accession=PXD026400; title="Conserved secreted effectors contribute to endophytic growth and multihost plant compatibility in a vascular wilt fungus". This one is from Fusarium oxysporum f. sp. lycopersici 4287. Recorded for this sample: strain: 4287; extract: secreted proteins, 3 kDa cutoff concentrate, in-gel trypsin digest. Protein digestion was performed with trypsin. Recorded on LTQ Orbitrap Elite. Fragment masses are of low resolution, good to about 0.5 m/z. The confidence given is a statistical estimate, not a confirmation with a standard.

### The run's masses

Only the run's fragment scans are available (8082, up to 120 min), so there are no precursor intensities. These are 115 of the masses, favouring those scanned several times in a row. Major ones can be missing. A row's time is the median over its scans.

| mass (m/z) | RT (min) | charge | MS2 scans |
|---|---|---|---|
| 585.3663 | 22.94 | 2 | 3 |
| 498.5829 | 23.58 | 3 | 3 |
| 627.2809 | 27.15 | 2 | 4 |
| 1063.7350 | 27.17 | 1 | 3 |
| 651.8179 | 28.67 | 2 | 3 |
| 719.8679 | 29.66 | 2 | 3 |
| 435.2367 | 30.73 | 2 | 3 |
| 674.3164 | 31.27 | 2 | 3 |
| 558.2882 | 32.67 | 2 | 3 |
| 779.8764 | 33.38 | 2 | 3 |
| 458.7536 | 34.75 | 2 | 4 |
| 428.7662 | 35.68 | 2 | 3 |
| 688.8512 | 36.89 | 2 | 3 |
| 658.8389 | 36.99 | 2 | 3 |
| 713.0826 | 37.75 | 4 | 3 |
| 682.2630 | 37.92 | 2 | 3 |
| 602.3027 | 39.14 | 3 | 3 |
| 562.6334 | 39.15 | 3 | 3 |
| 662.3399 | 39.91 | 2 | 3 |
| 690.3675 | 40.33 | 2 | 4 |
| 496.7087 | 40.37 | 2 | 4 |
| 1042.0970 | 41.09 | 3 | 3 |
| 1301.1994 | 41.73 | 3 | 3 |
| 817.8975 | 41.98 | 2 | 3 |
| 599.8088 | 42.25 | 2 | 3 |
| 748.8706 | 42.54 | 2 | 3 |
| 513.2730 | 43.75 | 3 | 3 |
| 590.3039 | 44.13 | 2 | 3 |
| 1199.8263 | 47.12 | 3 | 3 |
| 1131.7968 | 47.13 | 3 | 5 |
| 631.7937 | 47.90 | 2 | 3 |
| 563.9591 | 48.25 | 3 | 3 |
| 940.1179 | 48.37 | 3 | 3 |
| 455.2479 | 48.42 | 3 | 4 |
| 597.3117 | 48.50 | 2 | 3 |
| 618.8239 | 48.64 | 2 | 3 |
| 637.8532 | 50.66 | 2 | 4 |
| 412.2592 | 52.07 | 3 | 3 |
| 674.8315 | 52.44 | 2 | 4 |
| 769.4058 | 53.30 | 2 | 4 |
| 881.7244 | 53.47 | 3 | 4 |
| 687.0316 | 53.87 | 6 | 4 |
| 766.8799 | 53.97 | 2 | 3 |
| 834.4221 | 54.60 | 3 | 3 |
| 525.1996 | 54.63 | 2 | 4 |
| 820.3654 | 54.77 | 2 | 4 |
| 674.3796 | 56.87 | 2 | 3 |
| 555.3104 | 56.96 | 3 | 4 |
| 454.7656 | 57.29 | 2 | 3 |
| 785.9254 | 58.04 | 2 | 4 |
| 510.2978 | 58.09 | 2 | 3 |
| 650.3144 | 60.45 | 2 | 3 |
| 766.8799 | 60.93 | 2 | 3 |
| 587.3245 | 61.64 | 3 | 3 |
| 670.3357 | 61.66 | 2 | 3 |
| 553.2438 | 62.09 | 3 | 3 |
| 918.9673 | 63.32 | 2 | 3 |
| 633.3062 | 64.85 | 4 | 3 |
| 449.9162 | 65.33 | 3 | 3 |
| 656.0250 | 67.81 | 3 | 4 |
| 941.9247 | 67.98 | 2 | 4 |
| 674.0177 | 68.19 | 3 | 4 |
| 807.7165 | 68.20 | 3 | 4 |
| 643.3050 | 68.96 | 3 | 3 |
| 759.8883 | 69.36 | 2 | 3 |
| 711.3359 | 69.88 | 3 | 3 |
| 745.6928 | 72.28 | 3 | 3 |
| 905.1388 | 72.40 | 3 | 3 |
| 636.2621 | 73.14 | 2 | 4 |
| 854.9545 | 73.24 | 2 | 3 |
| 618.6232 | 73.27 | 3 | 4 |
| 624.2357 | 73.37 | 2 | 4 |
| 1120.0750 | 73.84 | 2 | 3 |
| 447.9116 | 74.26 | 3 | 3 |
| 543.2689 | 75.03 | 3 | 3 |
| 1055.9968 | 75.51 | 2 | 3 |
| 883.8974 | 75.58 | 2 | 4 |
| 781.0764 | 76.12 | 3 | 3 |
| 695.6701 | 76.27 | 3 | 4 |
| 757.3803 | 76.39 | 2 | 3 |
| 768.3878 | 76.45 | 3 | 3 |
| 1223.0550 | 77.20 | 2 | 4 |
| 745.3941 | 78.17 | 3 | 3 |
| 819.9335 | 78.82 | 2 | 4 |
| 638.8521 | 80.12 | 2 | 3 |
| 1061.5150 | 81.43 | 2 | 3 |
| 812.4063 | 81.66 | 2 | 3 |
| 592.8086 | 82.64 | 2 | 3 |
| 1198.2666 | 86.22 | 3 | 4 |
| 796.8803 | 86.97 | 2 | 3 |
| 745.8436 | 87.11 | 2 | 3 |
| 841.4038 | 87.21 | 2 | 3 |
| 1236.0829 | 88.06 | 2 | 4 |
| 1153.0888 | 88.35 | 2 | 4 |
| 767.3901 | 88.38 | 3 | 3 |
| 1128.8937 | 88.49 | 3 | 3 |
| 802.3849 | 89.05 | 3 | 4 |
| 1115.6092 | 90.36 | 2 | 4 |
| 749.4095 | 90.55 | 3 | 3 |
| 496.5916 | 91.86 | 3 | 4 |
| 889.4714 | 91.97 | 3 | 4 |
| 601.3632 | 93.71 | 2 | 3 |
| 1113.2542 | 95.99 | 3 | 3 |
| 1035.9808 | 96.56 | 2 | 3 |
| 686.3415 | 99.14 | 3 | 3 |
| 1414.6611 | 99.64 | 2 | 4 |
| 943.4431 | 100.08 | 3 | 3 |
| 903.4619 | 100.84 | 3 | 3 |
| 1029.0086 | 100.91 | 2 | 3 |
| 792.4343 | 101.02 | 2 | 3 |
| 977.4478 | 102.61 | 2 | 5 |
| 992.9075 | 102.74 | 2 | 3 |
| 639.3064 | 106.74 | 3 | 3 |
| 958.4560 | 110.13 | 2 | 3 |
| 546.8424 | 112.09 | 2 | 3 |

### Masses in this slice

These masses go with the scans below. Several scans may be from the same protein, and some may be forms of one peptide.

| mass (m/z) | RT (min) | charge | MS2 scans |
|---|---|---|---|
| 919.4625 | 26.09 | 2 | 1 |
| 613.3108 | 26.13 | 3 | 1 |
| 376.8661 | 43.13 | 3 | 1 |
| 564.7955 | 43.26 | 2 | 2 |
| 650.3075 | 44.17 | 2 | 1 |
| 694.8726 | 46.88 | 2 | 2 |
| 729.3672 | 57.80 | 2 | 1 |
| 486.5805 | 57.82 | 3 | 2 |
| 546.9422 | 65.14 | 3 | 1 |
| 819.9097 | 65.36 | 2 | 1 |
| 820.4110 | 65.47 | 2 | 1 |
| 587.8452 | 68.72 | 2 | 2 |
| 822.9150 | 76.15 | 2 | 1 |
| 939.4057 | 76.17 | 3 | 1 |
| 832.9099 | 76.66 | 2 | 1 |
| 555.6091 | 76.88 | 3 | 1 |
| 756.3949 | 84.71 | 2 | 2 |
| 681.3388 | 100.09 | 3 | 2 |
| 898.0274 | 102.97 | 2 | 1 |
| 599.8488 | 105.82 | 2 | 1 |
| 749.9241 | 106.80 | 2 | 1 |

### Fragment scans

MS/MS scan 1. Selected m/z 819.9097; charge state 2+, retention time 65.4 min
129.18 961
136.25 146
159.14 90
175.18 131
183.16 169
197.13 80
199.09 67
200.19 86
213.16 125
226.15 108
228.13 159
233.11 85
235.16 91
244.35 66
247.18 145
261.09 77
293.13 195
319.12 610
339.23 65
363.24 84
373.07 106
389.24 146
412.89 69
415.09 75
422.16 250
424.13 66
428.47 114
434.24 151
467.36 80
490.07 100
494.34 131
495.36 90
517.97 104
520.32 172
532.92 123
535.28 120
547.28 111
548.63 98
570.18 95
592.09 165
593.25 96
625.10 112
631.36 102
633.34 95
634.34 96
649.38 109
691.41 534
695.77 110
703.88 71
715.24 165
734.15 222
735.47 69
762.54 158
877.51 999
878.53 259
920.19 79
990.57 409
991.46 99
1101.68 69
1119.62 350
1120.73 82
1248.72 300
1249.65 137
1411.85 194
Putative peptide: KVYEEIWGSLDSGR
Conf.: 99%
Peaks accounted for:
129.18 961 ?
136.25 146 Imm-Y
159.14 90 Imm-W
175.18 131 y1
183.16 169 ?
197.13 80 ?
199.09 67 ?
200.19 86 a2
213.16 125 ?
226.15 108 ?
228.13 159 b2
233.11 85 ?
235.16 91 ?
244.35 66 ?
247.18 145 ?
261.09 77 ?
293.13 195 ?
319.12 610 y3
339.23 65 ?
363.24 84 a3
373.07 106 ?
389.24 146 ?
412.89 69 ?
415.09 75 ?
422.16 250 ?
424.13 66 ?
428.47 114 ?
434.24 151 y4
467.36 80 ?
490.07 100 ?
494.34 131 ?
495.36 90 ?
517.97 104 ?
520.32 172 b4
532.92 123 ?
535.28 120 ?
547.28 111 y5
548.63 98 ?
570.18 95 ?
592.09 165 ?
593.25 96 ?
625.10 112 y11++
631.36 102 b5-H2O
633.34 95 ?
634.34 96 y6
649.38 109 b5
691.41 534 y7
695.77 110 ?
703.88 71 ?
715.24 165 ?
734.15 222 ?
735.47 69 ?
762.54 158 b6
877.51 999 y8
878.53 259 y8 isotope
920.19 79 ?
990.57 409 y9
991.46 99 y9 isotope
1101.68 69 y10-H2O
1119.62 350 y10
1120.73 82 y10 isotope
1248.72 300 y11
1249.65 137 y11 isotope
1411.85 194 y12

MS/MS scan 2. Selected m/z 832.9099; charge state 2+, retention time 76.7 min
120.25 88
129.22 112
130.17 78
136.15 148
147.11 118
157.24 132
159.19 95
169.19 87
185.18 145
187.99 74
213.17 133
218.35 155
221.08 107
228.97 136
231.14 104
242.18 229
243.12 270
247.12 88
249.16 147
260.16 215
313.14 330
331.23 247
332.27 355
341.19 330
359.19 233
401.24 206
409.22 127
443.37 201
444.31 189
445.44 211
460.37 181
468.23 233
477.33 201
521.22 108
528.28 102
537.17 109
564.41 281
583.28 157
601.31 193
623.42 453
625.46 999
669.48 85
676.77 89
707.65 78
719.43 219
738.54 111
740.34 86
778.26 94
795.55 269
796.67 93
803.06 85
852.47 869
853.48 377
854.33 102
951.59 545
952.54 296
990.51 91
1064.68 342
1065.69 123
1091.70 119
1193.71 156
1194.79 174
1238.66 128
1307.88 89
Putative peptide: GDSVLEIVGGDYQNAK
Conf.: 99%
Peaks accounted for:
120.25 88 ?
129.22 112 y1-H2O
130.17 78 ?
136.15 148 Imm-Y
147.11 118 y1
157.24 132 ?
159.19 95 ?
169.19 87 ?
185.18 145 ?
187.99 74 ?
213.17 133 ?
218.35 155 y2
221.08 107 ?
228.97 136 ?
231.14 104 ?
242.18 229 b3-H2O
243.12 270 ?
247.12 88 ?
249.16 147 ?
260.16 215 b3
313.14 330 ?
331.23 247 a4
332.27 355 y3
341.19 330 b4-H2O
359.19 233 b4
401.24 206 ?
409.22 127 ?
443.37 201 y4-NH3
444.31 189 ?
445.44 211 ?
460.37 181 y4
468.23 233 ?
477.33 201 ?
521.22 108 ?
528.28 102 ?
537.17 109 ?
564.41 281 ?
583.28 157 b6-H2O
601.31 193 b6
623.42 453 y5
625.46 999 ?
669.48 85 ?
676.77 89 ?
707.65 78 ?
719.43 219 ?
738.54 111 y6
740.34 86 ?
778.26 94 ?
795.55 269 y7 or b8-H2O
796.67 93 ?
803.06 85 ?
852.47 869 y8
853.48 377 y8 isotope
854.33 102 ?
951.59 545 y9
952.54 296 y9 isotope
990.51 91 ?
1064.68 342 y10
1065.69 123 y10 isotope
1091.70 119 ?
1193.71 156 y11
1194.79 174 ?
1238.66 128 ?
1307.88 89 ?

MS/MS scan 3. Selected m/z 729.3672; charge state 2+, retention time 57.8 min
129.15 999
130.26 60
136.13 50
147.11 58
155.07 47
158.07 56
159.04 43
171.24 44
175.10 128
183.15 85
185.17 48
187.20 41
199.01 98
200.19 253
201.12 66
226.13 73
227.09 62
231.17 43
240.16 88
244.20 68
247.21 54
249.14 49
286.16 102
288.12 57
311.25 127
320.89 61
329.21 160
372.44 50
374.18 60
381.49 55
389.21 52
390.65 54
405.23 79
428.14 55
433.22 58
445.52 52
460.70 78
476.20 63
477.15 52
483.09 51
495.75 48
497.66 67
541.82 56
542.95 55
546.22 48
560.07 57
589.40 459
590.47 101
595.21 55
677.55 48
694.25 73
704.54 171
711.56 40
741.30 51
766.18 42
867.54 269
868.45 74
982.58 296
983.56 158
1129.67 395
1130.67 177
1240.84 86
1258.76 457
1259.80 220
Putative peptide: AKEFDYDSLTLR
Conf.: 99%
Peaks accounted for:
129.15 999 ?
130.26 60 ?
136.13 50 Imm-Y
147.11 58 ?
155.07 47 ?
158.07 56 y1-NH3
159.04 43 ?
171.24 44 ?
175.10 128 y1
183.15 85 b2-NH3
185.17 48 ?
187.20 41 ?
199.01 98 ?
200.19 253 b2
201.12 66 ?
226.13 73 ?
227.09 62 ?
231.17 43 ?
240.16 88 ?
244.20 68 ?
247.21 54 ?
249.14 49 ?
286.16 102 ?
288.12 57 ?
311.25 127 b3-H2O
320.89 61 ?
329.21 160 b3
372.44 50 ?
374.18 60 ?
381.49 55 ?
389.21 52 y3
390.65 54 ?
405.23 79 ?
428.14 55 ?
433.22 58 ?
445.52 52 ?
460.70 78 ?
476.20 63 b4
477.15 52 ?
483.09 51 ?
495.75 48 ?
497.66 67 ?
541.82 56 ?
542.95 55 ?
546.22 48 ?
560.07 57 ?
589.40 459 y5
590.47 101 y5 isotope
595.21 55 ?
677.55 48 ?
694.25 73 ?
704.54 171 y6
711.56 40 ?
741.30 51 ?
766.18 42 ?
867.54 269 y7
868.45 74 y7 isotope
982.58 296 y8
983.56 158 y8 isotope
1129.67 395 y9
1130.67 177 y9 isotope
1240.84 86 ?
1258.76 457 y10
1259.80 220 y10 isotope

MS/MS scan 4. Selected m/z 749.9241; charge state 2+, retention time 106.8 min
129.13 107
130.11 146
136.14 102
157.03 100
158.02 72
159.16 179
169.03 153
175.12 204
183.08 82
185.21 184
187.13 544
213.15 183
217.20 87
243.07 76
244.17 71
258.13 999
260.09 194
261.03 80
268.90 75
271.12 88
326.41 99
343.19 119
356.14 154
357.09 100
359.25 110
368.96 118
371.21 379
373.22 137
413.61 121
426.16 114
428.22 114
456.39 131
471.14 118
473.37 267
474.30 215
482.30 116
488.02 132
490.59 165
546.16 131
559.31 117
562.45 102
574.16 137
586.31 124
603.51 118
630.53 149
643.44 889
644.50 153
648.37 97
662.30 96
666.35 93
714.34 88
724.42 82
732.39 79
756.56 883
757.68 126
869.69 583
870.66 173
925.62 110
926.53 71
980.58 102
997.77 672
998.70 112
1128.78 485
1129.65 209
Putative peptide: DAALMQILGINAIR
Conf.: 99%
Peaks accounted for:
129.13 107 ?
130.11 146 ?
136.14 102 ?
157.03 100 ?
158.02 72 ?
159.16 179 a2
169.03 153 b2-H2O
175.12 204 y1
183.08 82 ?
185.21 184 ?
187.13 544 b2
213.15 183 ?
217.20 87 ?
243.07 76 ?
244.17 71 ?
258.13 999 b3
260.09 194 ?
261.03 80 ?
268.90 75 ?
271.12 88 ?
326.41 99 ?
343.19 119 a4
356.14 154 ?
357.09 100 ?
359.25 110 y3
368.96 118 ?
371.21 379 b4
373.22 137 ?
413.61 121 ?
426.16 114 ?
428.22 114 ?
456.39 131 y4-NH3
471.14 118 ?
473.37 267 y4
474.30 215 ?
482.30 116 ?
488.02 132 ?
490.59 165 ?
546.16 131 ?
559.31 117 ?
562.45 102 ?
574.16 137 ?
586.31 124 y5
603.51 118 ?
630.53 149 b6
643.44 889 y6
644.50 153 y6 isotope
648.37 97 ?
662.30 96 ?
666.35 93 ?
714.34 88 ?
724.42 82 ?
732.39 79 ?
756.56 883 y7
757.68 126 y7 isotope
869.69 583 y8
870.66 173 y8 isotope
925.62 110 ?
926.53 71 ?
980.58 102 ?
997.77 672 y9
998.70 112 y9 isotope
1128.78 485 y10
1129.65 209 y10 isotope

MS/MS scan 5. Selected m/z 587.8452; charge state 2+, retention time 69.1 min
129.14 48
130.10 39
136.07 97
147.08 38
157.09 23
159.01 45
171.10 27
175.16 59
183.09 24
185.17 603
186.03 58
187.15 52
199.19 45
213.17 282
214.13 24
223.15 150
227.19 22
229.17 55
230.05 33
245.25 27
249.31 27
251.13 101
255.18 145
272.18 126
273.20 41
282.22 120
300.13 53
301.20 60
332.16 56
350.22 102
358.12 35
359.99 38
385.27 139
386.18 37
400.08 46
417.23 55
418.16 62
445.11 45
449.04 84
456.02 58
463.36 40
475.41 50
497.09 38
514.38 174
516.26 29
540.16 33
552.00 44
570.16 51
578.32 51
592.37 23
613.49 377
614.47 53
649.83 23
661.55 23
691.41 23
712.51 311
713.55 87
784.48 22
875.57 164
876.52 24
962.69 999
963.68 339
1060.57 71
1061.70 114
Putative peptide: IVSYVVEIPR
Conf.: 99%
Peaks accounted for:
129.14 48 ?
130.10 39 ?
136.07 97 Imm-Y
147.08 38 ?
157.09 23 y1-H2O
159.01 45 ?
171.10 27 ?
175.16 59 y1
183.09 24 ?
185.17 603 a2
186.03 58 ?
187.15 52 ?
199.19 45 ?
213.17 282 b2
214.13 24 ?
223.15 150 ?
227.19 22 ?
229.17 55 ?
230.05 33 ?
245.25 27 ?
249.31 27 ?
251.13 101 ?
255.18 145 y2-NH3
272.18 126 y2 or a3
273.20 41 ?
282.22 120 b3-H2O
300.13 53 b3
301.20 60 ?
332.16 56 ?
350.22 102 ?
358.12 35 ?
359.99 38 ?
385.27 139 y3
386.18 37 y3 isotope
400.08 46 ?
417.23 55 ?
418.16 62 ?
445.11 45 ?
449.04 84 ?
456.02 58 ?
463.36 40 b4
475.41 50 ?
497.09 38 ?
514.38 174 y4
516.26 29 ?
540.16 33 ?
552.00 44 ?
570.16 51 ?
578.32 51 ?
592.37 23 ?
613.49 377 y5
614.47 53 y5 isotope
649.83 23 ?
661.55 23 b6
691.41 23 ?
712.51 311 y6
713.55 87 y6 isotope
784.48 22 ?
875.57 164 y7
876.52 24 y7 isotope
962.69 999 y8
963.68 339 y8 isotope
1060.57 71 ?
1061.70 114 y9

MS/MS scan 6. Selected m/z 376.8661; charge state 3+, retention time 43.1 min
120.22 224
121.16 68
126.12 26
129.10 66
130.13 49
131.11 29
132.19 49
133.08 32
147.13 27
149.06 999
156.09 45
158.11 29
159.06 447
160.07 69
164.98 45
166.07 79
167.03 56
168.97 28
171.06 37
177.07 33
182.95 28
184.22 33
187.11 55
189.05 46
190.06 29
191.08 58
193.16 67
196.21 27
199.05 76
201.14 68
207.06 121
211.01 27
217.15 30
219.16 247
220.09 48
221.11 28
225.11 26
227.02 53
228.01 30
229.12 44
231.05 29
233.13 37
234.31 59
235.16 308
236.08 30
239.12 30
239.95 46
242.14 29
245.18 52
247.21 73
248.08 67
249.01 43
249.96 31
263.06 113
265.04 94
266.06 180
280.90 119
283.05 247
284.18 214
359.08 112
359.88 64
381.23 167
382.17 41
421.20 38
Putative peptide: no reliable match

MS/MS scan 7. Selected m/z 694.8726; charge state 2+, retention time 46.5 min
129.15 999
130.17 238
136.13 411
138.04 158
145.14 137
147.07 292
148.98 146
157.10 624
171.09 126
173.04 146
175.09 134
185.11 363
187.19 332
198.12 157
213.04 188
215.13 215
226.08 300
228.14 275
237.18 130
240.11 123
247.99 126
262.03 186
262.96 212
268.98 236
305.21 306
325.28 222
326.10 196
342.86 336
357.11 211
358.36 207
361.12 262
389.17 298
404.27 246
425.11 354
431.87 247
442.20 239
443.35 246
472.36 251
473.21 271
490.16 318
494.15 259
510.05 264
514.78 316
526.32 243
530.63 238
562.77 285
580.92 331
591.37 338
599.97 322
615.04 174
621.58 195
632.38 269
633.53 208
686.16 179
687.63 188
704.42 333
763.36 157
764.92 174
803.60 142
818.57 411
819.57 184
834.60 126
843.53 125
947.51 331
Putative peptide: GVATLENLTTNQK
Conf.: 99%
Peaks accounted for:
129.15 999 a2
130.17 238 ?
136.13 411 ?
138.04 158 ?
145.14 137 ?
147.07 292 y1
148.98 146 ?
157.10 624 b2
171.09 126 ?
173.04 146 ?
175.09 134 ?
185.11 363 ?
187.19 332 ?
198.12 157 ?
213.04 188 ?
215.13 215 ?
226.08 300 ?
228.14 275 b3
237.18 130 ?
240.11 123 ?
247.99 126 ?
262.03 186 ?
262.96 212 ?
268.98 236 ?
305.21 306 ?
325.28 222 ?
326.10 196 ?
342.86 336 ?
357.11 211 ?
358.36 207 ?
361.12 262 ?
389.17 298 y3
404.27 246 ?
425.11 354 ?
431.87 247 ?
442.20 239 b5
443.35 246 ?
472.36 251 ?
473.21 271 y4-NH3
490.16 318 y4
494.15 259 ?
510.05 264 ?
514.78 316 ?
526.32 243 ?
530.63 238 ?
562.77 285 ?
580.92 331 ?
591.37 338 y5
599.97 322 ?
615.04 174 ?
621.58 195 ?
632.38 269 ?
633.53 208 ?
686.16 179 p-H2O++
687.63 188 ?
704.42 333 y6
763.36 157 ?
764.92 174 ?
803.60 142 ?
818.57 411 y7
819.57 184 y7 isotope
834.60 126 ?
843.53 125 ?
947.51 331 y8

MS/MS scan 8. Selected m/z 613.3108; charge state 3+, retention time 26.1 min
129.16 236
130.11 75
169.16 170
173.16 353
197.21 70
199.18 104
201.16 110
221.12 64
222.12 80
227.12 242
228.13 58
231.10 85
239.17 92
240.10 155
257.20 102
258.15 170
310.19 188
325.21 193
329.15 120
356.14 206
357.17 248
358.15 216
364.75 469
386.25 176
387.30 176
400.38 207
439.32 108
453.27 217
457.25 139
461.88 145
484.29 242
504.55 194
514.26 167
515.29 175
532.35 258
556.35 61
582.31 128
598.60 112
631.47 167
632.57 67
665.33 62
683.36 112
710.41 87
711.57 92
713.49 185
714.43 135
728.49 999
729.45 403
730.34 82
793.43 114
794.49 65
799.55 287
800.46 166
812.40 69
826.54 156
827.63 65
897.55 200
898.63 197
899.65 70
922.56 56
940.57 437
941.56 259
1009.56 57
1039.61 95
Putative peptide: KEPEPETEVAPVQQEK
Conf.: 99%
Peaks accounted for:
129.16 236 y1-H2O
130.11 75 ?
169.16 170 ?
173.16 353 ?
197.21 70 ?
199.18 104 ?
201.16 110 ?
221.12 64 ?
222.12 80 ?
227.12 242 ?
228.13 58 ?
231.10 85 ?
239.17 92 ?
240.10 155 ?
257.20 102 ?
258.15 170 b2 or y2-H2O
310.19 188 ?
325.21 193 ?
329.15 120 ?
356.14 206 ?
357.17 248 ?
358.15 216 ?
364.75 469 y6++
386.25 176 y3-H2O
387.30 176 y3-NH3
400.38 207 y7++
439.32 108 ?
453.27 217 ?
457.25 139 ?
461.88 145 b8-H2O++
484.29 242 b4
504.55 194 ?
514.26 167 y9++ or y4-H2O
515.29 175 y4-NH3
532.35 258 y4
556.35 61 ?
582.31 128 ?
598.60 112 ?
631.47 167 y5
632.57 67 y5 isotope
665.33 62 ?
683.36 112 ?
710.41 87 b6
711.57 92 ?
713.49 185 ?
714.43 135 ?
728.49 999 y6
729.45 403 y6 isotope
730.34 82 ?
793.43 114 b7-H2O
794.49 65 ?
799.55 287 y7
800.46 166 y7 isotope
812.40 69 ?
826.54 156 ?
827.63 65 ?
897.55 200 ?
898.63 197 ?
899.65 70 ?
922.56 56 b8-H2O
940.57 437 b8
941.56 259 b8 isotope
1009.56 57 y9-H2O
1039.61 95 b9

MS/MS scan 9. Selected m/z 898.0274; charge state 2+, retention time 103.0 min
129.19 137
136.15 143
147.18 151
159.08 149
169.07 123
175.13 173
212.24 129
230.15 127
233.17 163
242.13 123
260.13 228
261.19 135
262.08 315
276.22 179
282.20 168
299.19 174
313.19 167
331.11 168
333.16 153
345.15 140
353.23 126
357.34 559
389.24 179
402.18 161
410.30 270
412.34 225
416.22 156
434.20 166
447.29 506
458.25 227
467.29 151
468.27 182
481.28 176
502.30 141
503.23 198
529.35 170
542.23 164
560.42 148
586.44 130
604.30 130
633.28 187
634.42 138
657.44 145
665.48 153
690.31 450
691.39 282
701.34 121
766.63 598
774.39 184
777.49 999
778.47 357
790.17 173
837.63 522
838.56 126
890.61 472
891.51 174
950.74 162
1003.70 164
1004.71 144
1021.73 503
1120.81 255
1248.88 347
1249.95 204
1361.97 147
Putative peptide: ATGGFLGAVAIAPALQPIK
Conf.: 99%
Peaks accounted for:
129.19 137 y1-H2O
136.15 143 ?
147.18 151 y1
159.08 149 ?
169.07 123 ?
175.13 173 ?
212.24 129 b3-H2O
230.15 127 b3
233.17 163 ?
242.13 123 ?
260.13 228 ?
261.19 135 ?
262.08 315 ?
276.22 179 ?
282.20 168 ?
299.19 174 ?
313.19 167 ?
331.11 168 ?
333.16 153 ?
345.15 140 ?
353.23 126 ?
357.34 559 y3
389.24 179 ?
402.18 161 ?
410.30 270 ?
412.34 225 ?
416.22 156 b5-H2O
434.20 166 b5
447.29 506 ?
458.25 227 ?
467.29 151 ?
468.27 182 ?
481.28 176 ?
502.30 141 ?
503.23 198 ?
529.35 170 b6-H2O
542.23 164 ?
560.42 148 ?
586.44 130 b7-H2O
604.30 130 b7
633.28 187 ?
634.42 138 ?
657.44 145 b8-H2O
665.48 153 ?
690.31 450 ?
691.39 282 ?
701.34 121 ?
766.63 598 y7
774.39 184 b9
777.49 999 ?
778.47 357 ?
790.17 173 ?
837.63 522 y8
838.56 126 y8 isotope
890.61 472 ?
891.51 174 ?
950.74 162 y9
1003.70 164 ?
1004.71 144 ?
1021.73 503 y10
1120.81 255 y11
1248.88 347 y13
1249.95 204 y13 isotope
1361.97 147 y14

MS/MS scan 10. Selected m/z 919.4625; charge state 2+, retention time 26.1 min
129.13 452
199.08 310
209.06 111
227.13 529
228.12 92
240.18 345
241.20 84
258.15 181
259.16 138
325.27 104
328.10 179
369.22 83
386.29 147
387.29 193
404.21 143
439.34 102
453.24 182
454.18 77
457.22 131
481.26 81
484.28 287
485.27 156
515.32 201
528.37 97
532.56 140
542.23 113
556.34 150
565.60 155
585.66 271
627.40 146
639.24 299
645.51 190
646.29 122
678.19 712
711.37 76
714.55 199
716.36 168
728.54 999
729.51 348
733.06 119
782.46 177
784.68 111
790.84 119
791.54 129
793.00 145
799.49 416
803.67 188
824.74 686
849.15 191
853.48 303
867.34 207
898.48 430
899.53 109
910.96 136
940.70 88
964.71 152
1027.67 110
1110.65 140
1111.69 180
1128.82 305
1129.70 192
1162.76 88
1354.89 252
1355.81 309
Same neutral mass as scan 8, at another charge and at about the same time. Recurring here: scan 8's b4, b8, y4, y6 and y7.
Putative peptide: KEPEPETEVAPVQQEK
Conf.: 99%
Peaks accounted for:
129.13 452 y1-H2O
199.08 310 ?
209.06 111 ?
227.13 529 ?
228.12 92 ?
240.18 345 b2-H2O
241.20 84 ?
258.15 181 b2
259.16 138 ?
325.27 104 ?
328.10 179 ?
369.22 83 ?
386.29 147 y3-H2O
387.29 193 y3-NH3
404.21 143 y3
439.34 102 ?
453.24 182 ?
454.18 77 ?
457.22 131 ?
481.26 81 ?
484.28 287 b4
485.27 156 ?
515.32 201 y4-NH3
528.37 97 ?
532.56 140 y4
542.23 113 ?
556.34 150 ?
565.60 155 ?
585.66 271 ?
627.40 146 ?
639.24 299 ?
645.51 190 ?
646.29 122 ?
678.19 712 y12++
711.37 76 y6-NH3
714.55 199 ?
716.36 168 ?
728.54 999 y6
729.51 348 y6 isotope
733.06 119 ?
782.46 177 ?
784.68 111 ?
790.84 119 ?
791.54 129 ?
793.00 145 ?
799.49 416 y7
803.67 188 ?
824.74 686 ?
849.15 191 ?
853.48 303 ?
867.34 207 ?
898.48 430 y8
899.53 109 y8 isotope
910.96 136 ?
940.70 88 b8
964.71 152 ?
1027.67 110 y9
1110.65 140 b10
1111.69 180 y10-NH3
1128.82 305 y10
1129.70 192 y10 isotope
1162.76 88 ?
1354.89 252 y12
1355.81 309 ?

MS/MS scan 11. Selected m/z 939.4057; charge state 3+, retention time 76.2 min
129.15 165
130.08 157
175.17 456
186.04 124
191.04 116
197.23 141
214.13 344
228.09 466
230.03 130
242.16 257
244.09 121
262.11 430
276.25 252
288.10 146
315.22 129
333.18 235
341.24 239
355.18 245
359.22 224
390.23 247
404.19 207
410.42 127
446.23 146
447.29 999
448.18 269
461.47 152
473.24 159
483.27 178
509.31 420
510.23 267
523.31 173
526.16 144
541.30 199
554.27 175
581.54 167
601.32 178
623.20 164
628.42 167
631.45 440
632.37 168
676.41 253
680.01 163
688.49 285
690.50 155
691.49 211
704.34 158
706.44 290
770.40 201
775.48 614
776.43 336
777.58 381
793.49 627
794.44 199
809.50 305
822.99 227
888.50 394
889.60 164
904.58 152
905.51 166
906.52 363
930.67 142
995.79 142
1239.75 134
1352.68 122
Putative peptide: no confident match

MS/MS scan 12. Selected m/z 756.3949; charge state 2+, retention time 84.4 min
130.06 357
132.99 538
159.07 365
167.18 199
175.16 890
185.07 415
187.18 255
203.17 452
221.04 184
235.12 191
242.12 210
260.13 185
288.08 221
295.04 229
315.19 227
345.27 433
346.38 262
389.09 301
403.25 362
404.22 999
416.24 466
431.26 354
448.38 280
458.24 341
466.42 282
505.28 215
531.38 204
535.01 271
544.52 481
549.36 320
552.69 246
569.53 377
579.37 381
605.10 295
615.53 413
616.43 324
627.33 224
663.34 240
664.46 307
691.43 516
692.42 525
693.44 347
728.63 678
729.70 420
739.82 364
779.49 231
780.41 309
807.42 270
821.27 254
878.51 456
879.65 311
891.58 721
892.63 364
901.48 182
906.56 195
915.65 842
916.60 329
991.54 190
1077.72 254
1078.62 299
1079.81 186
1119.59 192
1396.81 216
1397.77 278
Putative peptide: unknown

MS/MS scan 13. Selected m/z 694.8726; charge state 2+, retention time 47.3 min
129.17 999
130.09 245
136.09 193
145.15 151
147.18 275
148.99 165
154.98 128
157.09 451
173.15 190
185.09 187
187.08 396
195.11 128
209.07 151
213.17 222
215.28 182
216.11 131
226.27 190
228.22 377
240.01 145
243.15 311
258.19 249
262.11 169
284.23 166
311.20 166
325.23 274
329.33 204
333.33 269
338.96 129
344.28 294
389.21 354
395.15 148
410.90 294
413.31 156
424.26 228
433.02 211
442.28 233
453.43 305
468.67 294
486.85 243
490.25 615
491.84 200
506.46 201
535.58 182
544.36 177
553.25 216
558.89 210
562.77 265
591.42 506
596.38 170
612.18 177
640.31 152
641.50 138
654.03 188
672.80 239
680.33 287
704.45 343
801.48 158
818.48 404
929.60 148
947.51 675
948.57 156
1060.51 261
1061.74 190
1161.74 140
Same precursor as scan 7. Recurring here: scan 7's b5, y1, y3, y4, y5, y6, y7 and y8.
Putative peptide: GVATLENLTTNQK
Conf.: 99%
Peaks accounted for:
129.17 999 a2
130.09 245 ?
136.09 193 ?
145.15 151 ?
147.18 275 y1
148.99 165 ?
154.98 128 ?
157.09 451 b2
173.15 190 ?
185.09 187 ?
187.08 396 ?
195.11 128 ?
209.07 151 ?
213.17 222 ?
215.28 182 ?
216.11 131 ?
226.27 190 ?
228.22 377 b3
240.01 145 ?
243.15 311 ?
258.19 249 y2-NH3
262.11 169 ?
284.23 166 ?
311.20 166 b4-H2O
325.23 274 ?
329.33 204 b4
333.33 269 ?
338.96 129 ?
344.28 294 ?
389.21 354 y3
395.15 148 ?
410.90 294 ?
413.31 156 ?
424.26 228 b5-H2O
433.02 211 ?
442.28 233 b5
453.43 305 ?
468.67 294 ?
486.85 243 ?
490.25 615 y4
491.84 200 ?
506.46 201 ?
535.58 182 ?
544.36 177 ?
553.25 216 b6-H2O
558.89 210 ?
562.77 265 ?
591.42 506 y5
596.38 170 ?
612.18 177 ?
640.31 152 ?
641.50 138 ?
654.03 188 ?
672.80 239 ?
680.33 287 ?
704.45 343 y6
801.48 158 y7-NH3
818.48 404 y7
929.60 148 ?
947.51 675 y8
948.57 156 y8 isotope
1060.51 261 y9
1061.74 190 ?
1161.74 140 y10

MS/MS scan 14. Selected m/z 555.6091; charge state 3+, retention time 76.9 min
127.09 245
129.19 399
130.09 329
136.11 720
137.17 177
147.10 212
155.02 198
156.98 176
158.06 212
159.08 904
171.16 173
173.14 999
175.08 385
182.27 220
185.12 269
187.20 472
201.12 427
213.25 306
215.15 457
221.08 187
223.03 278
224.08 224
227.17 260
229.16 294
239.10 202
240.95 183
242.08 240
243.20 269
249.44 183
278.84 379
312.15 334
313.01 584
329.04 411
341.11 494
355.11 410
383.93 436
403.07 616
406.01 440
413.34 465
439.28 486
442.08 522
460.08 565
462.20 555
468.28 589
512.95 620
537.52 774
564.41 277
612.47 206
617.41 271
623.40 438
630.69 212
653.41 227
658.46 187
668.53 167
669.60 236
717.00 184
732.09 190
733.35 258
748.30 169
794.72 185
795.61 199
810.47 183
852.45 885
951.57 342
The same neutral mass as scan 2, in a different charge state and at about the same time. Shared peaks include that scan's y1, y4, y5, y8 and y9.
Putative peptide: GDSVLEIVGGDYQNAK
Conf.: 99%
Peaks accounted for:
127.09 245 ?
129.19 399 y1-H2O
130.09 329 ?
136.11 720 Imm-Y
137.17 177 ?
147.10 212 y1
155.02 198 b2-H2O
156.98 176 ?
158.06 212 ?
159.08 904 ?
171.16 173 ?
173.14 999 b2
175.08 385 ?
182.27 220 ?
185.12 269 ?
187.20 472 ?
201.12 427 ?
213.25 306 ?
215.15 457 ?
221.08 187 ?
223.03 278 ?
224.08 224 ?
227.17 260 ?
229.16 294 ?
239.10 202 ?
240.95 183 ?
242.08 240 b3-H2O
243.20 269 ?
249.44 183 ?
278.84 379 ?
312.15 334 ?
313.01 584 ?
329.04 411 ?
341.11 494 ?
355.11 410 ?
383.93 436 ?
403.07 616 ?
406.01 440 ?
413.34 465 ?
439.28 486 ?
442.08 522 ?
460.08 565 y4
462.20 555 ?
468.28 589 ?
512.95 620 b11-H2O++
537.52 774 ?
564.41 277 ?
612.47 206 ?
617.41 271 ?
623.40 438 y5
630.69 212 ?
653.41 227 ?
658.46 187 b13-H2O++
668.53 167 ?
669.60 236 ?
717.00 184 ?
732.09 190 ?
733.35 258 ?
748.30 169 ?
794.72 185 ?
795.61 199 ?
810.47 183 ?
852.45 885 y8
951.57 342 y9

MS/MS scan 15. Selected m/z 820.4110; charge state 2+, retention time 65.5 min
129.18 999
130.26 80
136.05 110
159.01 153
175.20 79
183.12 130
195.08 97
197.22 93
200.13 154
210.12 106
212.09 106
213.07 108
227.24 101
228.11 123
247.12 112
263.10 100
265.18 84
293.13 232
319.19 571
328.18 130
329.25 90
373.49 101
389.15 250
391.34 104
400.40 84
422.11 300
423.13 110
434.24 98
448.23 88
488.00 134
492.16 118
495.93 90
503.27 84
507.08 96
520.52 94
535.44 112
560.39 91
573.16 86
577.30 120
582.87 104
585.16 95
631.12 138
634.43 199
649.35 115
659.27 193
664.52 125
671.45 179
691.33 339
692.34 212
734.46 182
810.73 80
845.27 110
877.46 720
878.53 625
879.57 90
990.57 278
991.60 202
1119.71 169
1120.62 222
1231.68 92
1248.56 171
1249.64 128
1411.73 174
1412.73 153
Putative peptide: KVYEEIWGSLDSGR selected as M+1
Conf.: 99%
Peaks accounted for:
129.18 999 ?
130.26 80 ?
136.05 110 Imm-Y
159.01 153 Imm-W
175.20 79 y1
183.12 130 ?
195.08 97 ?
197.22 93 ?
200.13 154 a2
210.12 106 b2-H2O
212.09 106 ?
213.07 108 ?
227.24 101 ?
228.11 123 b2
247.12 112 ?
263.10 100 ?
265.18 84 ?
293.13 232 ?
319.19 571 y3
328.18 130 ?
329.25 90 ?
373.49 101 ?
389.15 250 ?
391.34 104 b3
400.40 84 ?
422.11 300 ?
423.13 110 ?
434.24 98 y4
448.23 88 ?
488.00 134 ?
492.16 118 ?
495.93 90 y9++
503.27 84 b4-NH3
507.08 96 ?
520.52 94 ?
535.44 112 ?
560.39 91 y10++
573.16 86 ?
577.30 120 ?
582.87 104 ?
585.16 95 ?
631.12 138 ?
634.43 199 y6
649.35 115 b5
659.27 193 ?
664.52 125 ?
671.45 179 ?
691.33 339 y7
692.34 212 ?
734.46 182 a6
810.73 80 p-H2O++
845.27 110 ?
877.46 720 y8
878.53 625 ?
879.57 90 ?
990.57 278 y9
991.60 202 y9 isotope
1119.71 169 y10
1120.62 222 ?
1231.68 92 ?
1248.56 171 y11
1249.64 128 y11 isotope
1411.73 174 y12
1412.73 153 y12 isotope

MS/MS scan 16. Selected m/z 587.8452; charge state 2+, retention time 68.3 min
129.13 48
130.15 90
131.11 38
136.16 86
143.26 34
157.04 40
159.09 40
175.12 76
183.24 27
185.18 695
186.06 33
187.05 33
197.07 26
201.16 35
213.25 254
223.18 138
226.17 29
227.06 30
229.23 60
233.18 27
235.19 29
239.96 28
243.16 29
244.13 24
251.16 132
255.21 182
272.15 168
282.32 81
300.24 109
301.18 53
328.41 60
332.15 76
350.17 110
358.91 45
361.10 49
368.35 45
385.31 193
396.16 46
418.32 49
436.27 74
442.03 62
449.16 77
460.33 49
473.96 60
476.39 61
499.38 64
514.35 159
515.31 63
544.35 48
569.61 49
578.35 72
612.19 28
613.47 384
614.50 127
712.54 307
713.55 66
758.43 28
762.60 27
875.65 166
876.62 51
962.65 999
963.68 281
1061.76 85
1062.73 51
The same precursor as scan 5. The peaks in common include that scan's y1, y3, y4, y5, y6, y7, y8 and y9.
Putative peptide: IVSYVVEIPR
Conf.: 99%
Peaks accounted for:
129.13 48 ?
130.15 90 ?
131.11 38 ?
136.16 86 Imm-Y
143.26 34 ?
157.04 40 ?
159.09 40 ?
175.12 76 y1
183.24 27 ?
185.18 695 a2
186.06 33 ?
187.05 33 ?
197.07 26 ?
201.16 35 ?
213.25 254 b2
223.18 138 ?
226.17 29 ?
227.06 30 ?
229.23 60 ?
233.18 27 ?
235.19 29 ?
239.96 28 ?
243.16 29 ?
244.13 24 ?
251.16 132 ?
255.21 182 y2-NH3
272.15 168 y2 or a3
282.32 81 b3-H2O
300.24 109 b3
301.18 53 ?
328.41 60 ?
332.15 76 ?
350.17 110 ?
358.91 45 ?
361.10 49 ?
368.35 45 y3-NH3
385.31 193 y3
396.16 46 ?
418.32 49 ?
436.27 74 ?
442.03 62 ?
449.16 77 ?
460.33 49 ?
473.96 60 ?
476.39 61 ?
499.38 64 ?
514.35 159 y4
515.31 63 y4 isotope
544.35 48 b5-H2O
569.61 49 ?
578.35 72 ?
612.19 28 ?
613.47 384 y5
614.50 127 y5 isotope
712.54 307 y6
713.55 66 y6 isotope
758.43 28 ?
762.60 27 ?
875.65 166 y7
876.62 51 y7 isotope
962.65 999 y8
963.68 281 y8 isotope
1061.76 85 y9
1062.73 51 y9 isotope

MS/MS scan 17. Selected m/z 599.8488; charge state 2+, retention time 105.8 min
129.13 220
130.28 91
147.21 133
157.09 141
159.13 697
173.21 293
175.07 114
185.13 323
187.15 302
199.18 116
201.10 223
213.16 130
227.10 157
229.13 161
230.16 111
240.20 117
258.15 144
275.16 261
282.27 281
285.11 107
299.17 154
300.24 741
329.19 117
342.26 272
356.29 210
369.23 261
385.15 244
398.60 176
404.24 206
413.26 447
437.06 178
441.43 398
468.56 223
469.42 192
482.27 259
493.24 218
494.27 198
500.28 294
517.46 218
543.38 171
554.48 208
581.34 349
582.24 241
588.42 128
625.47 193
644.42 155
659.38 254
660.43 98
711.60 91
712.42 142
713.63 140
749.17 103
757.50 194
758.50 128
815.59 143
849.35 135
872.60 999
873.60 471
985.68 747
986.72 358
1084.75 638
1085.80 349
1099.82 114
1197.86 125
Putative peptide: none found

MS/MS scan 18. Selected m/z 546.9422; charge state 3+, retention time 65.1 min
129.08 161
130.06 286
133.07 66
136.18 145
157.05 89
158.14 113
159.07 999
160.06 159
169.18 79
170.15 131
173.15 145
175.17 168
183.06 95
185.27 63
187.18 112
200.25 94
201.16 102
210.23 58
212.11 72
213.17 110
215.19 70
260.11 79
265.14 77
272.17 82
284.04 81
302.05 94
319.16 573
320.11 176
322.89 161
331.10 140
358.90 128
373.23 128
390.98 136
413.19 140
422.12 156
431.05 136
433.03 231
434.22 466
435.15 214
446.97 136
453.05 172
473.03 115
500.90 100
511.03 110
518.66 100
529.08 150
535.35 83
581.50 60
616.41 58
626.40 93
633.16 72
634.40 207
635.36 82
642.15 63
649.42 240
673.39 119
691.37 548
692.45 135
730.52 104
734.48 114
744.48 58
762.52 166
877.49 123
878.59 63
Same neutral mass as scan 1, in a different charge state and at about the same time. Shared peaks include that scan's b5, b6, y1, y3, y4, y6, y7 and y8.
Putative peptide: KVYEEIWGSLDSGR
Conf.: 99%
Peaks accounted for:
129.08 161 ?
130.06 286 ?
133.07 66 ?
136.18 145 Imm-Y
157.05 89 ?
158.14 113 y1-NH3
159.07 999 Imm-W
160.06 159 ?
169.18 79 ?
170.15 131 ?
173.15 145 ?
175.17 168 y1
183.06 95 ?
185.27 63 ?
187.18 112 ?
200.25 94 a2
201.16 102 ?
210.23 58 b2-H2O
212.11 72 ?
213.17 110 ?
215.19 70 y2-NH3
260.11 79 ?
265.14 77 ?
272.17 82 ?
284.04 81 ?
302.05 94 ?
319.16 573 y3
320.11 176 ?
322.89 161 ?
331.10 140 ?
358.90 128 ?
373.23 128 b3-H2O
390.98 136 ?
413.19 140 ?
422.12 156 ?
431.05 136 ?
433.03 231 ?
434.22 466 y4
435.15 214 ?
446.97 136 ?
453.05 172 ?
473.03 115 ?
500.90 100 ?
511.03 110 ?
518.66 100 ?
529.08 150 ?
535.35 83 ?
581.50 60 ?
616.41 58 ?
626.40 93 ?
633.16 72 ?
634.40 207 y6
635.36 82 y6 isotope
642.15 63 ?
649.42 240 b5
673.39 119 ?
691.37 548 y7
692.45 135 y7 isotope
730.52 104 ?
734.48 114 a6
744.48 58 b6-H2O
762.52 166 b6
877.49 123 y8
878.59 63 y8 isotope

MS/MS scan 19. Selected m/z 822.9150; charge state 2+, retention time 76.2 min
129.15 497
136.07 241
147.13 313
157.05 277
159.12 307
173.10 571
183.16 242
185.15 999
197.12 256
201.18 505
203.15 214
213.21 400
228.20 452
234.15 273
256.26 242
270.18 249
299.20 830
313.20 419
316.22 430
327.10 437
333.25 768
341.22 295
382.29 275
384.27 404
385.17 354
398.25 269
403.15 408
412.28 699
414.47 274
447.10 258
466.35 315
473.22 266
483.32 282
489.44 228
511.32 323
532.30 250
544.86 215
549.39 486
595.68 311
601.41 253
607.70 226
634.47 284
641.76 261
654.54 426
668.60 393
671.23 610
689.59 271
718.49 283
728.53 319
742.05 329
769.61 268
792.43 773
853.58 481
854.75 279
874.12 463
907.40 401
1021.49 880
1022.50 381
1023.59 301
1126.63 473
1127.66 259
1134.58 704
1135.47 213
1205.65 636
Putative peptide: VLGGLALNDGGETDWK
Conf.: 99%
Peaks accounted for:
129.15 497 y1-H2O
136.07 241 ?
147.13 313 y1
157.05 277 ?
159.12 307 Imm-W
173.10 571 ?
183.16 242 ?
185.15 999 a2
197.12 256 ?
201.18 505 ?
203.15 214 ?
213.21 400 b2
228.20 452 ?
234.15 273 ?
256.26 242 ?
270.18 249 b3
299.20 830 ?
313.20 419 ?
316.22 430 ?
327.10 437 ?
333.25 768 y2
341.22 295 ?
382.29 275 ?
384.27 404 ?
385.17 354 ?
398.25 269 ?
403.15 408 ?
412.28 699 ?
414.47 274 ?
447.10 258 ?
466.35 315 ?
473.22 266 ?
483.32 282 a6
489.44 228 ?
511.32 323 b6 or y9++
532.30 250 y4-NH3
544.86 215 ?
549.39 486 y4
595.68 311 ?
601.41 253 ?
607.70 226 ?
634.47 284 ?
641.76 261 ?
654.54 426 ?
668.60 393 ?
671.23 610 ?
689.59 271 ?
718.49 283 ?
728.53 319 ?
742.05 329 ?
769.61 268 ?
792.43 773 y7
853.58 481 b9
854.75 279 b9 isotope
874.12 463 ?
907.40 401 y8
1021.49 880 y9
1022.50 381 y9 isotope
1023.59 301 ?
1126.63 473 ?
1127.66 259 ?
1134.58 704 y10
1135.47 213 y10 isotope
1205.65 636 y11

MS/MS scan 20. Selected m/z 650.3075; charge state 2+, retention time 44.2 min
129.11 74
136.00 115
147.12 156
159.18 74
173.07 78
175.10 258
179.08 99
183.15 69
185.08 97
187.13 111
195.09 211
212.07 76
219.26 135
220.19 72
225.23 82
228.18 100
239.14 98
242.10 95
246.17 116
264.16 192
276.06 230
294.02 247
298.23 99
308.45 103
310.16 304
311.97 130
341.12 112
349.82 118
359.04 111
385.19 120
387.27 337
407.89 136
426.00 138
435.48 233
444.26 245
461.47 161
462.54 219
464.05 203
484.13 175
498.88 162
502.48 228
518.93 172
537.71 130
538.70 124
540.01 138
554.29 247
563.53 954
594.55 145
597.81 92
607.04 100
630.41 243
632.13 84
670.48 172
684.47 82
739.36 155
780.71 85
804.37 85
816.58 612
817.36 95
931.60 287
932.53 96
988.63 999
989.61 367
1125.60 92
Putative peptide: SSHGDWQDLVR
Conf.: 99%
Peaks accounted for:
129.11 74 ?
136.00 115 ?
147.12 156 a2
159.18 74 Imm-W
173.07 78 ?
175.10 258 b2 or y1
179.08 99 ?
183.15 69 ?
185.08 97 ?
187.13 111 ?
195.09 211 ?
212.07 76 ?
219.26 135 ?
220.19 72 ?
225.23 82 ?
228.18 100 ?
239.14 98 ?
242.10 95 ?
246.17 116 ?
264.16 192 ?
276.06 230 ?
294.02 247 ?
298.23 99 ?
308.45 103 ?
310.16 304 ?
311.97 130 ?
341.12 112 a4
349.82 118 ?
359.04 111 ?
385.19 120 ?
387.27 337 y3
407.89 136 ?
426.00 138 ?
435.48 233 ?
444.26 245 ?
461.47 161 ?
462.54 219 ?
464.05 203 ?
484.13 175 b5
498.88 162 ?
502.48 228 y4
518.93 172 ?
537.71 130 ?
538.70 124 ?
540.01 138 ?
554.29 247 ?
563.53 954 y9++ or b10++
594.55 145 ?
597.81 92 ?
607.04 100 y10++
630.41 243 y5
632.13 84 ?
670.48 172 b6
684.47 82 ?
739.36 155 ?
780.71 85 ?
804.37 85 ?
816.58 612 y6
817.36 95 ?
931.60 287 y7
932.53 96 y7 isotope
988.63 999 y8
989.61 367 y8 isotope
1125.60 92 y9 or b10

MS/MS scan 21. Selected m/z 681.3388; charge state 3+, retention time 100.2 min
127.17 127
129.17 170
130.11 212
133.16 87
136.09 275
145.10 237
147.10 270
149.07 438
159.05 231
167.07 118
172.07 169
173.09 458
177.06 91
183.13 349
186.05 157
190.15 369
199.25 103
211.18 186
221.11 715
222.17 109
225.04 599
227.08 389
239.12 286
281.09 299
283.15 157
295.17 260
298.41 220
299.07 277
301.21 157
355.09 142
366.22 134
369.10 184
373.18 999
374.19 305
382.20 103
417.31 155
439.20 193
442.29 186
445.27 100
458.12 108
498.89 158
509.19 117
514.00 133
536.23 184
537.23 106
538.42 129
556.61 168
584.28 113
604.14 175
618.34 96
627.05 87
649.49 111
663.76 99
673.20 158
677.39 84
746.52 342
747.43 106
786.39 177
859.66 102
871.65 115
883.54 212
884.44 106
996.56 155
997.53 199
Putative peptide: DGQPISFWHDIPLYPEK
Conf.: 98%
Peaks accounted for:
127.17 127 ?
129.17 170 y1-H2O
130.11 212 y1-NH3
133.16 87 ?
136.09 275 Imm-Y
145.10 237 a2
147.10 270 y1
149.07 438 ?
159.05 231 Imm-W
167.07 118 ?
172.07 169 ?
173.09 458 b2
177.06 91 ?
183.13 349 ?
186.05 157 ?
190.15 369 ?
199.25 103 ?
211.18 186 ?
221.11 715 ?
222.17 109 ?
225.04 599 ?
227.08 389 ?
239.12 286 ?
281.09 299 ?
283.15 157 b3-H2O
295.17 260 ?
298.41 220 ?
299.07 277 ?
301.21 157 b3
355.09 142 ?
366.22 134 ?
369.10 184 ?
373.18 999 y3
374.19 305 y3 isotope
382.20 103 ?
417.31 155 ?
439.20 193 ?
442.29 186 ?
445.27 100 ?
458.12 108 ?
498.89 158 ?
509.19 117 ?
514.00 133 ?
536.23 184 y4
537.23 106 ?
538.42 129 ?
556.61 168 y9++
584.28 113 ?
604.14 175 ?
618.34 96 ?
627.05 87 ?
649.49 111 y5 or y10++
663.76 99 ?
673.20 158 ?
677.39 84 ?
746.52 342 y6
747.43 106 y6 isotope
786.39 177 ?
859.66 102 y7
871.65 115 y14++
883.54 212 ?
884.44 106 ?
996.56 155 ?
997.53 199 ?

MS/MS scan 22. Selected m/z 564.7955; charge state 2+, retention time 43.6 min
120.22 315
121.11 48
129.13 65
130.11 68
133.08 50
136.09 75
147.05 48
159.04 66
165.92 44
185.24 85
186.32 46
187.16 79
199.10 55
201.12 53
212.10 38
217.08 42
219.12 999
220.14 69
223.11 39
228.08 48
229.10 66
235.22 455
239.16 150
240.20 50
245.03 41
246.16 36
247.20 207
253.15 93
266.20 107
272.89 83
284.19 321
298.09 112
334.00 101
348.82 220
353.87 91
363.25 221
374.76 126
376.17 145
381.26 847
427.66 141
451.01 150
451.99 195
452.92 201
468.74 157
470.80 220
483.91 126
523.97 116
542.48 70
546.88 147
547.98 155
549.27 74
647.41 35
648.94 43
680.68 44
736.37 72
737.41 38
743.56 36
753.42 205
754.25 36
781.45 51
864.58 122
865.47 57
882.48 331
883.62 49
Putative peptide: FVESVWPHK
Conf.: 95%
Peaks accounted for:
120.22 315 ?
121.11 48 ?
129.13 65 y1-H2O
130.11 68 y1-NH3
133.08 50 ?
136.09 75 ?
147.05 48 y1
159.04 66 Imm-W
165.92 44 ?
185.24 85 ?
186.32 46 ?
187.16 79 ?
199.10 55 ?
201.12 53 ?
212.10 38 ?
217.08 42 ?
219.12 999 a2
220.14 69 ?
223.11 39 ?
228.08 48 ?
229.10 66 b2-H2O
235.22 455 ?
239.16 150 ?
240.20 50 ?
245.03 41 ?
246.16 36 ?
247.20 207 b2
253.15 93 ?
266.20 107 y2-H2O
272.89 83 ?
284.19 321 y2
298.09 112 ?
334.00 101 y5++
348.82 220 ?
353.87 91 ?
363.25 221 y3-H2O
374.76 126 ?
376.17 145 b3
381.26 847 y3
427.66 141 ?
451.01 150 ?
451.99 195 ?
452.92 201 ?
468.74 157 ?
470.80 220 ?
483.91 126 ?
523.97 116 ?
542.48 70 ?
546.88 147 ?
547.98 155 ?
549.27 74 y4-H2O
647.41 35 ?
648.94 43 ?
680.68 44 ?
736.37 72 y6-NH3
737.41 38 y6-NH3 isotope
743.56 36 ?
753.42 205 y6
754.25 36 y6 isotope
781.45 51 ?
864.58 122 ?
865.47 57 ?
882.48 331 y7
883.62 49 y7 isotope

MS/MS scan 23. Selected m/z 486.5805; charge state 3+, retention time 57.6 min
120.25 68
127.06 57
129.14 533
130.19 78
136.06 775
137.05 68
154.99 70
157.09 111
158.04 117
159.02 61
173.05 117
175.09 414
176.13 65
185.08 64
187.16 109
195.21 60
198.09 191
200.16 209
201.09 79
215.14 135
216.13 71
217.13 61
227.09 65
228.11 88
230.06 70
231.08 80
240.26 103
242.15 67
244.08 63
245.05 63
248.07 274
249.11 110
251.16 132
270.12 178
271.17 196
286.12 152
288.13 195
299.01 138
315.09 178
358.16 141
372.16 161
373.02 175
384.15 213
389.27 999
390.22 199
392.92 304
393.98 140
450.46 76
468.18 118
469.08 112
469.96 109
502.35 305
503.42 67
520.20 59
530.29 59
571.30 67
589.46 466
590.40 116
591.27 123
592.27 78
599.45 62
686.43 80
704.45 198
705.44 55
The same neutral mass as scan 3, at another charge and at about the same time. The peaks in common include that scan's b2, y1, y3, y5 and y6.
Putative peptide: AKEFDYDSLTLR
Conf.: 99%
Peaks accounted for:
120.25 68 ?
127.06 57 ?
129.14 533 ?
130.19 78 ?
136.06 775 Imm-Y
137.05 68 ?
154.99 70 ?
157.09 111 y1-H2O
158.04 117 ?
159.02 61 ?
173.05 117 ?
175.09 414 y1
176.13 65 ?
185.08 64 ?
187.16 109 ?
195.21 60 y3++
198.09 191 ?
200.16 209 b2
201.09 79 ?
215.14 135 ?
216.13 71 ?
217.13 61 ?
227.09 65 ?
228.11 88 ?
230.06 70 ?
231.08 80 ?
240.26 103 ?
242.15 67 ?
244.08 63 ?
245.05 63 ?
248.07 274 ?
249.11 110 ?
251.16 132 ?
270.12 178 ?
271.17 196 y2-NH3
286.12 152 ?
288.13 195 y2
299.01 138 ?
315.09 178 ?
358.16 141 ?
372.16 161 ?
373.02 175 ?
384.15 213 ?
389.27 999 y3
390.22 199 y3 isotope
392.92 304 ?
393.98 140 ?
450.46 76 ?
468.18 118 ?
469.08 112 ?
469.96 109 ?
502.35 305 y4
503.42 67 y4 isotope
520.20 59 ?
530.29 59 ?
571.30 67 ?
589.46 466 y5
590.40 116 y5 isotope
591.27 123 b5
592.27 78 ?
599.45 62 ?
686.43 80 y6-H2O
704.45 198 y6
705.44 55 y6 isotope

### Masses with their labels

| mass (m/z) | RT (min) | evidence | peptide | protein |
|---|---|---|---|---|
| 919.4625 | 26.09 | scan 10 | KEPEPETEVAPVQQEK | Rasp f 7 allergen (A0A0J9UT63) |
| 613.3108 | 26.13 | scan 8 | KEPEPETEVAPVQQEK | Rasp f 7 allergen (A0A0J9UT63) |
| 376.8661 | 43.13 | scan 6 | not assigned | - |
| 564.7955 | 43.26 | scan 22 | FVESVWPHK | inorganic diphosphatase (A0A0J9UTY2) |
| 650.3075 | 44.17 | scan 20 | SSHGDWQDLVR | inorganic diphosphatase (A0A0J9UTY2) |
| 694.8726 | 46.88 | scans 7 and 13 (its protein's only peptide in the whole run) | GVATLENLTTNQK | Aspergillopepsin-2 (A0A0J9VF16) (rests on one peptide) |
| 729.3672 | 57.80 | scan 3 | AKEFDYDSLTLR | inorganic diphosphatase (A0A0J9UTY2) |
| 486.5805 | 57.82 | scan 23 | AKEFDYDSLTLR | inorganic diphosphatase (A0A0J9UTY2) |
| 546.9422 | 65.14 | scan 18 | KVYEEIWGSLDSGR | Rasp f 7 allergen (A0A0J9UT63) |
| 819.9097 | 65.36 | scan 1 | KVYEEIWGSLDSGR | Rasp f 7 allergen (A0A0J9UT63) |
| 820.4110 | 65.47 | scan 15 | KVYEEIWGSLDSGR selected as M+1 | Rasp f 7 allergen (A0A0J9UT63) |
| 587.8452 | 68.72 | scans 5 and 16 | IVSYVVEIPR | inorganic diphosphatase (A0A0J9UTY2) |
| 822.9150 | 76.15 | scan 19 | VLGGLALNDGGETDWK | inorganic diphosphatase (A0A0J9UTY2) |
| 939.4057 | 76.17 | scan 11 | not assigned | - |
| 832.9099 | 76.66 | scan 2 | GDSVLEIVGGDYQNAK | inorganic diphosphatase (A0A0J9UTY2) |
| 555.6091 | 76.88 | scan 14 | GDSVLEIVGGDYQNAK | inorganic diphosphatase (A0A0J9UTY2) |
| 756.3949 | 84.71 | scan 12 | not assigned | - |
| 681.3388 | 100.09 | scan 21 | DGQPISFWHDIPLYPEK | inorganic diphosphatase (A0A0J9UTY2) |
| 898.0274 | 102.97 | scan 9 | ATGGFLGAVAIAPALQPIK | RING-type domain-containing protein (A0A0J9W2I3) |
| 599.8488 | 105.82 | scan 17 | not assigned | - |
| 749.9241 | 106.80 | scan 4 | DAALMQILGINAIR | 1,3-beta-glucanosyltransferase (A0A0J9V2S4) |

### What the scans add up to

- Scans 1, 8, 10, 15 and 18: 2 peptides of Rasp f 7 allergen (FOXG_05151, A0A0J9UT63). These scans cover residues 106-121 and 217-230 of its 238 residues.
- Scans 2, 3, 5, 14, 16, 19, 20, 21, 22 and 23: 7 peptides of inorganic diphosphatase (FOXG_04988, A0A0J9UTY2). These scans cover residues 26-37, 54-70, 75-84, 112-120, 172-187, 230-245 and 253-263 of its 330 residues.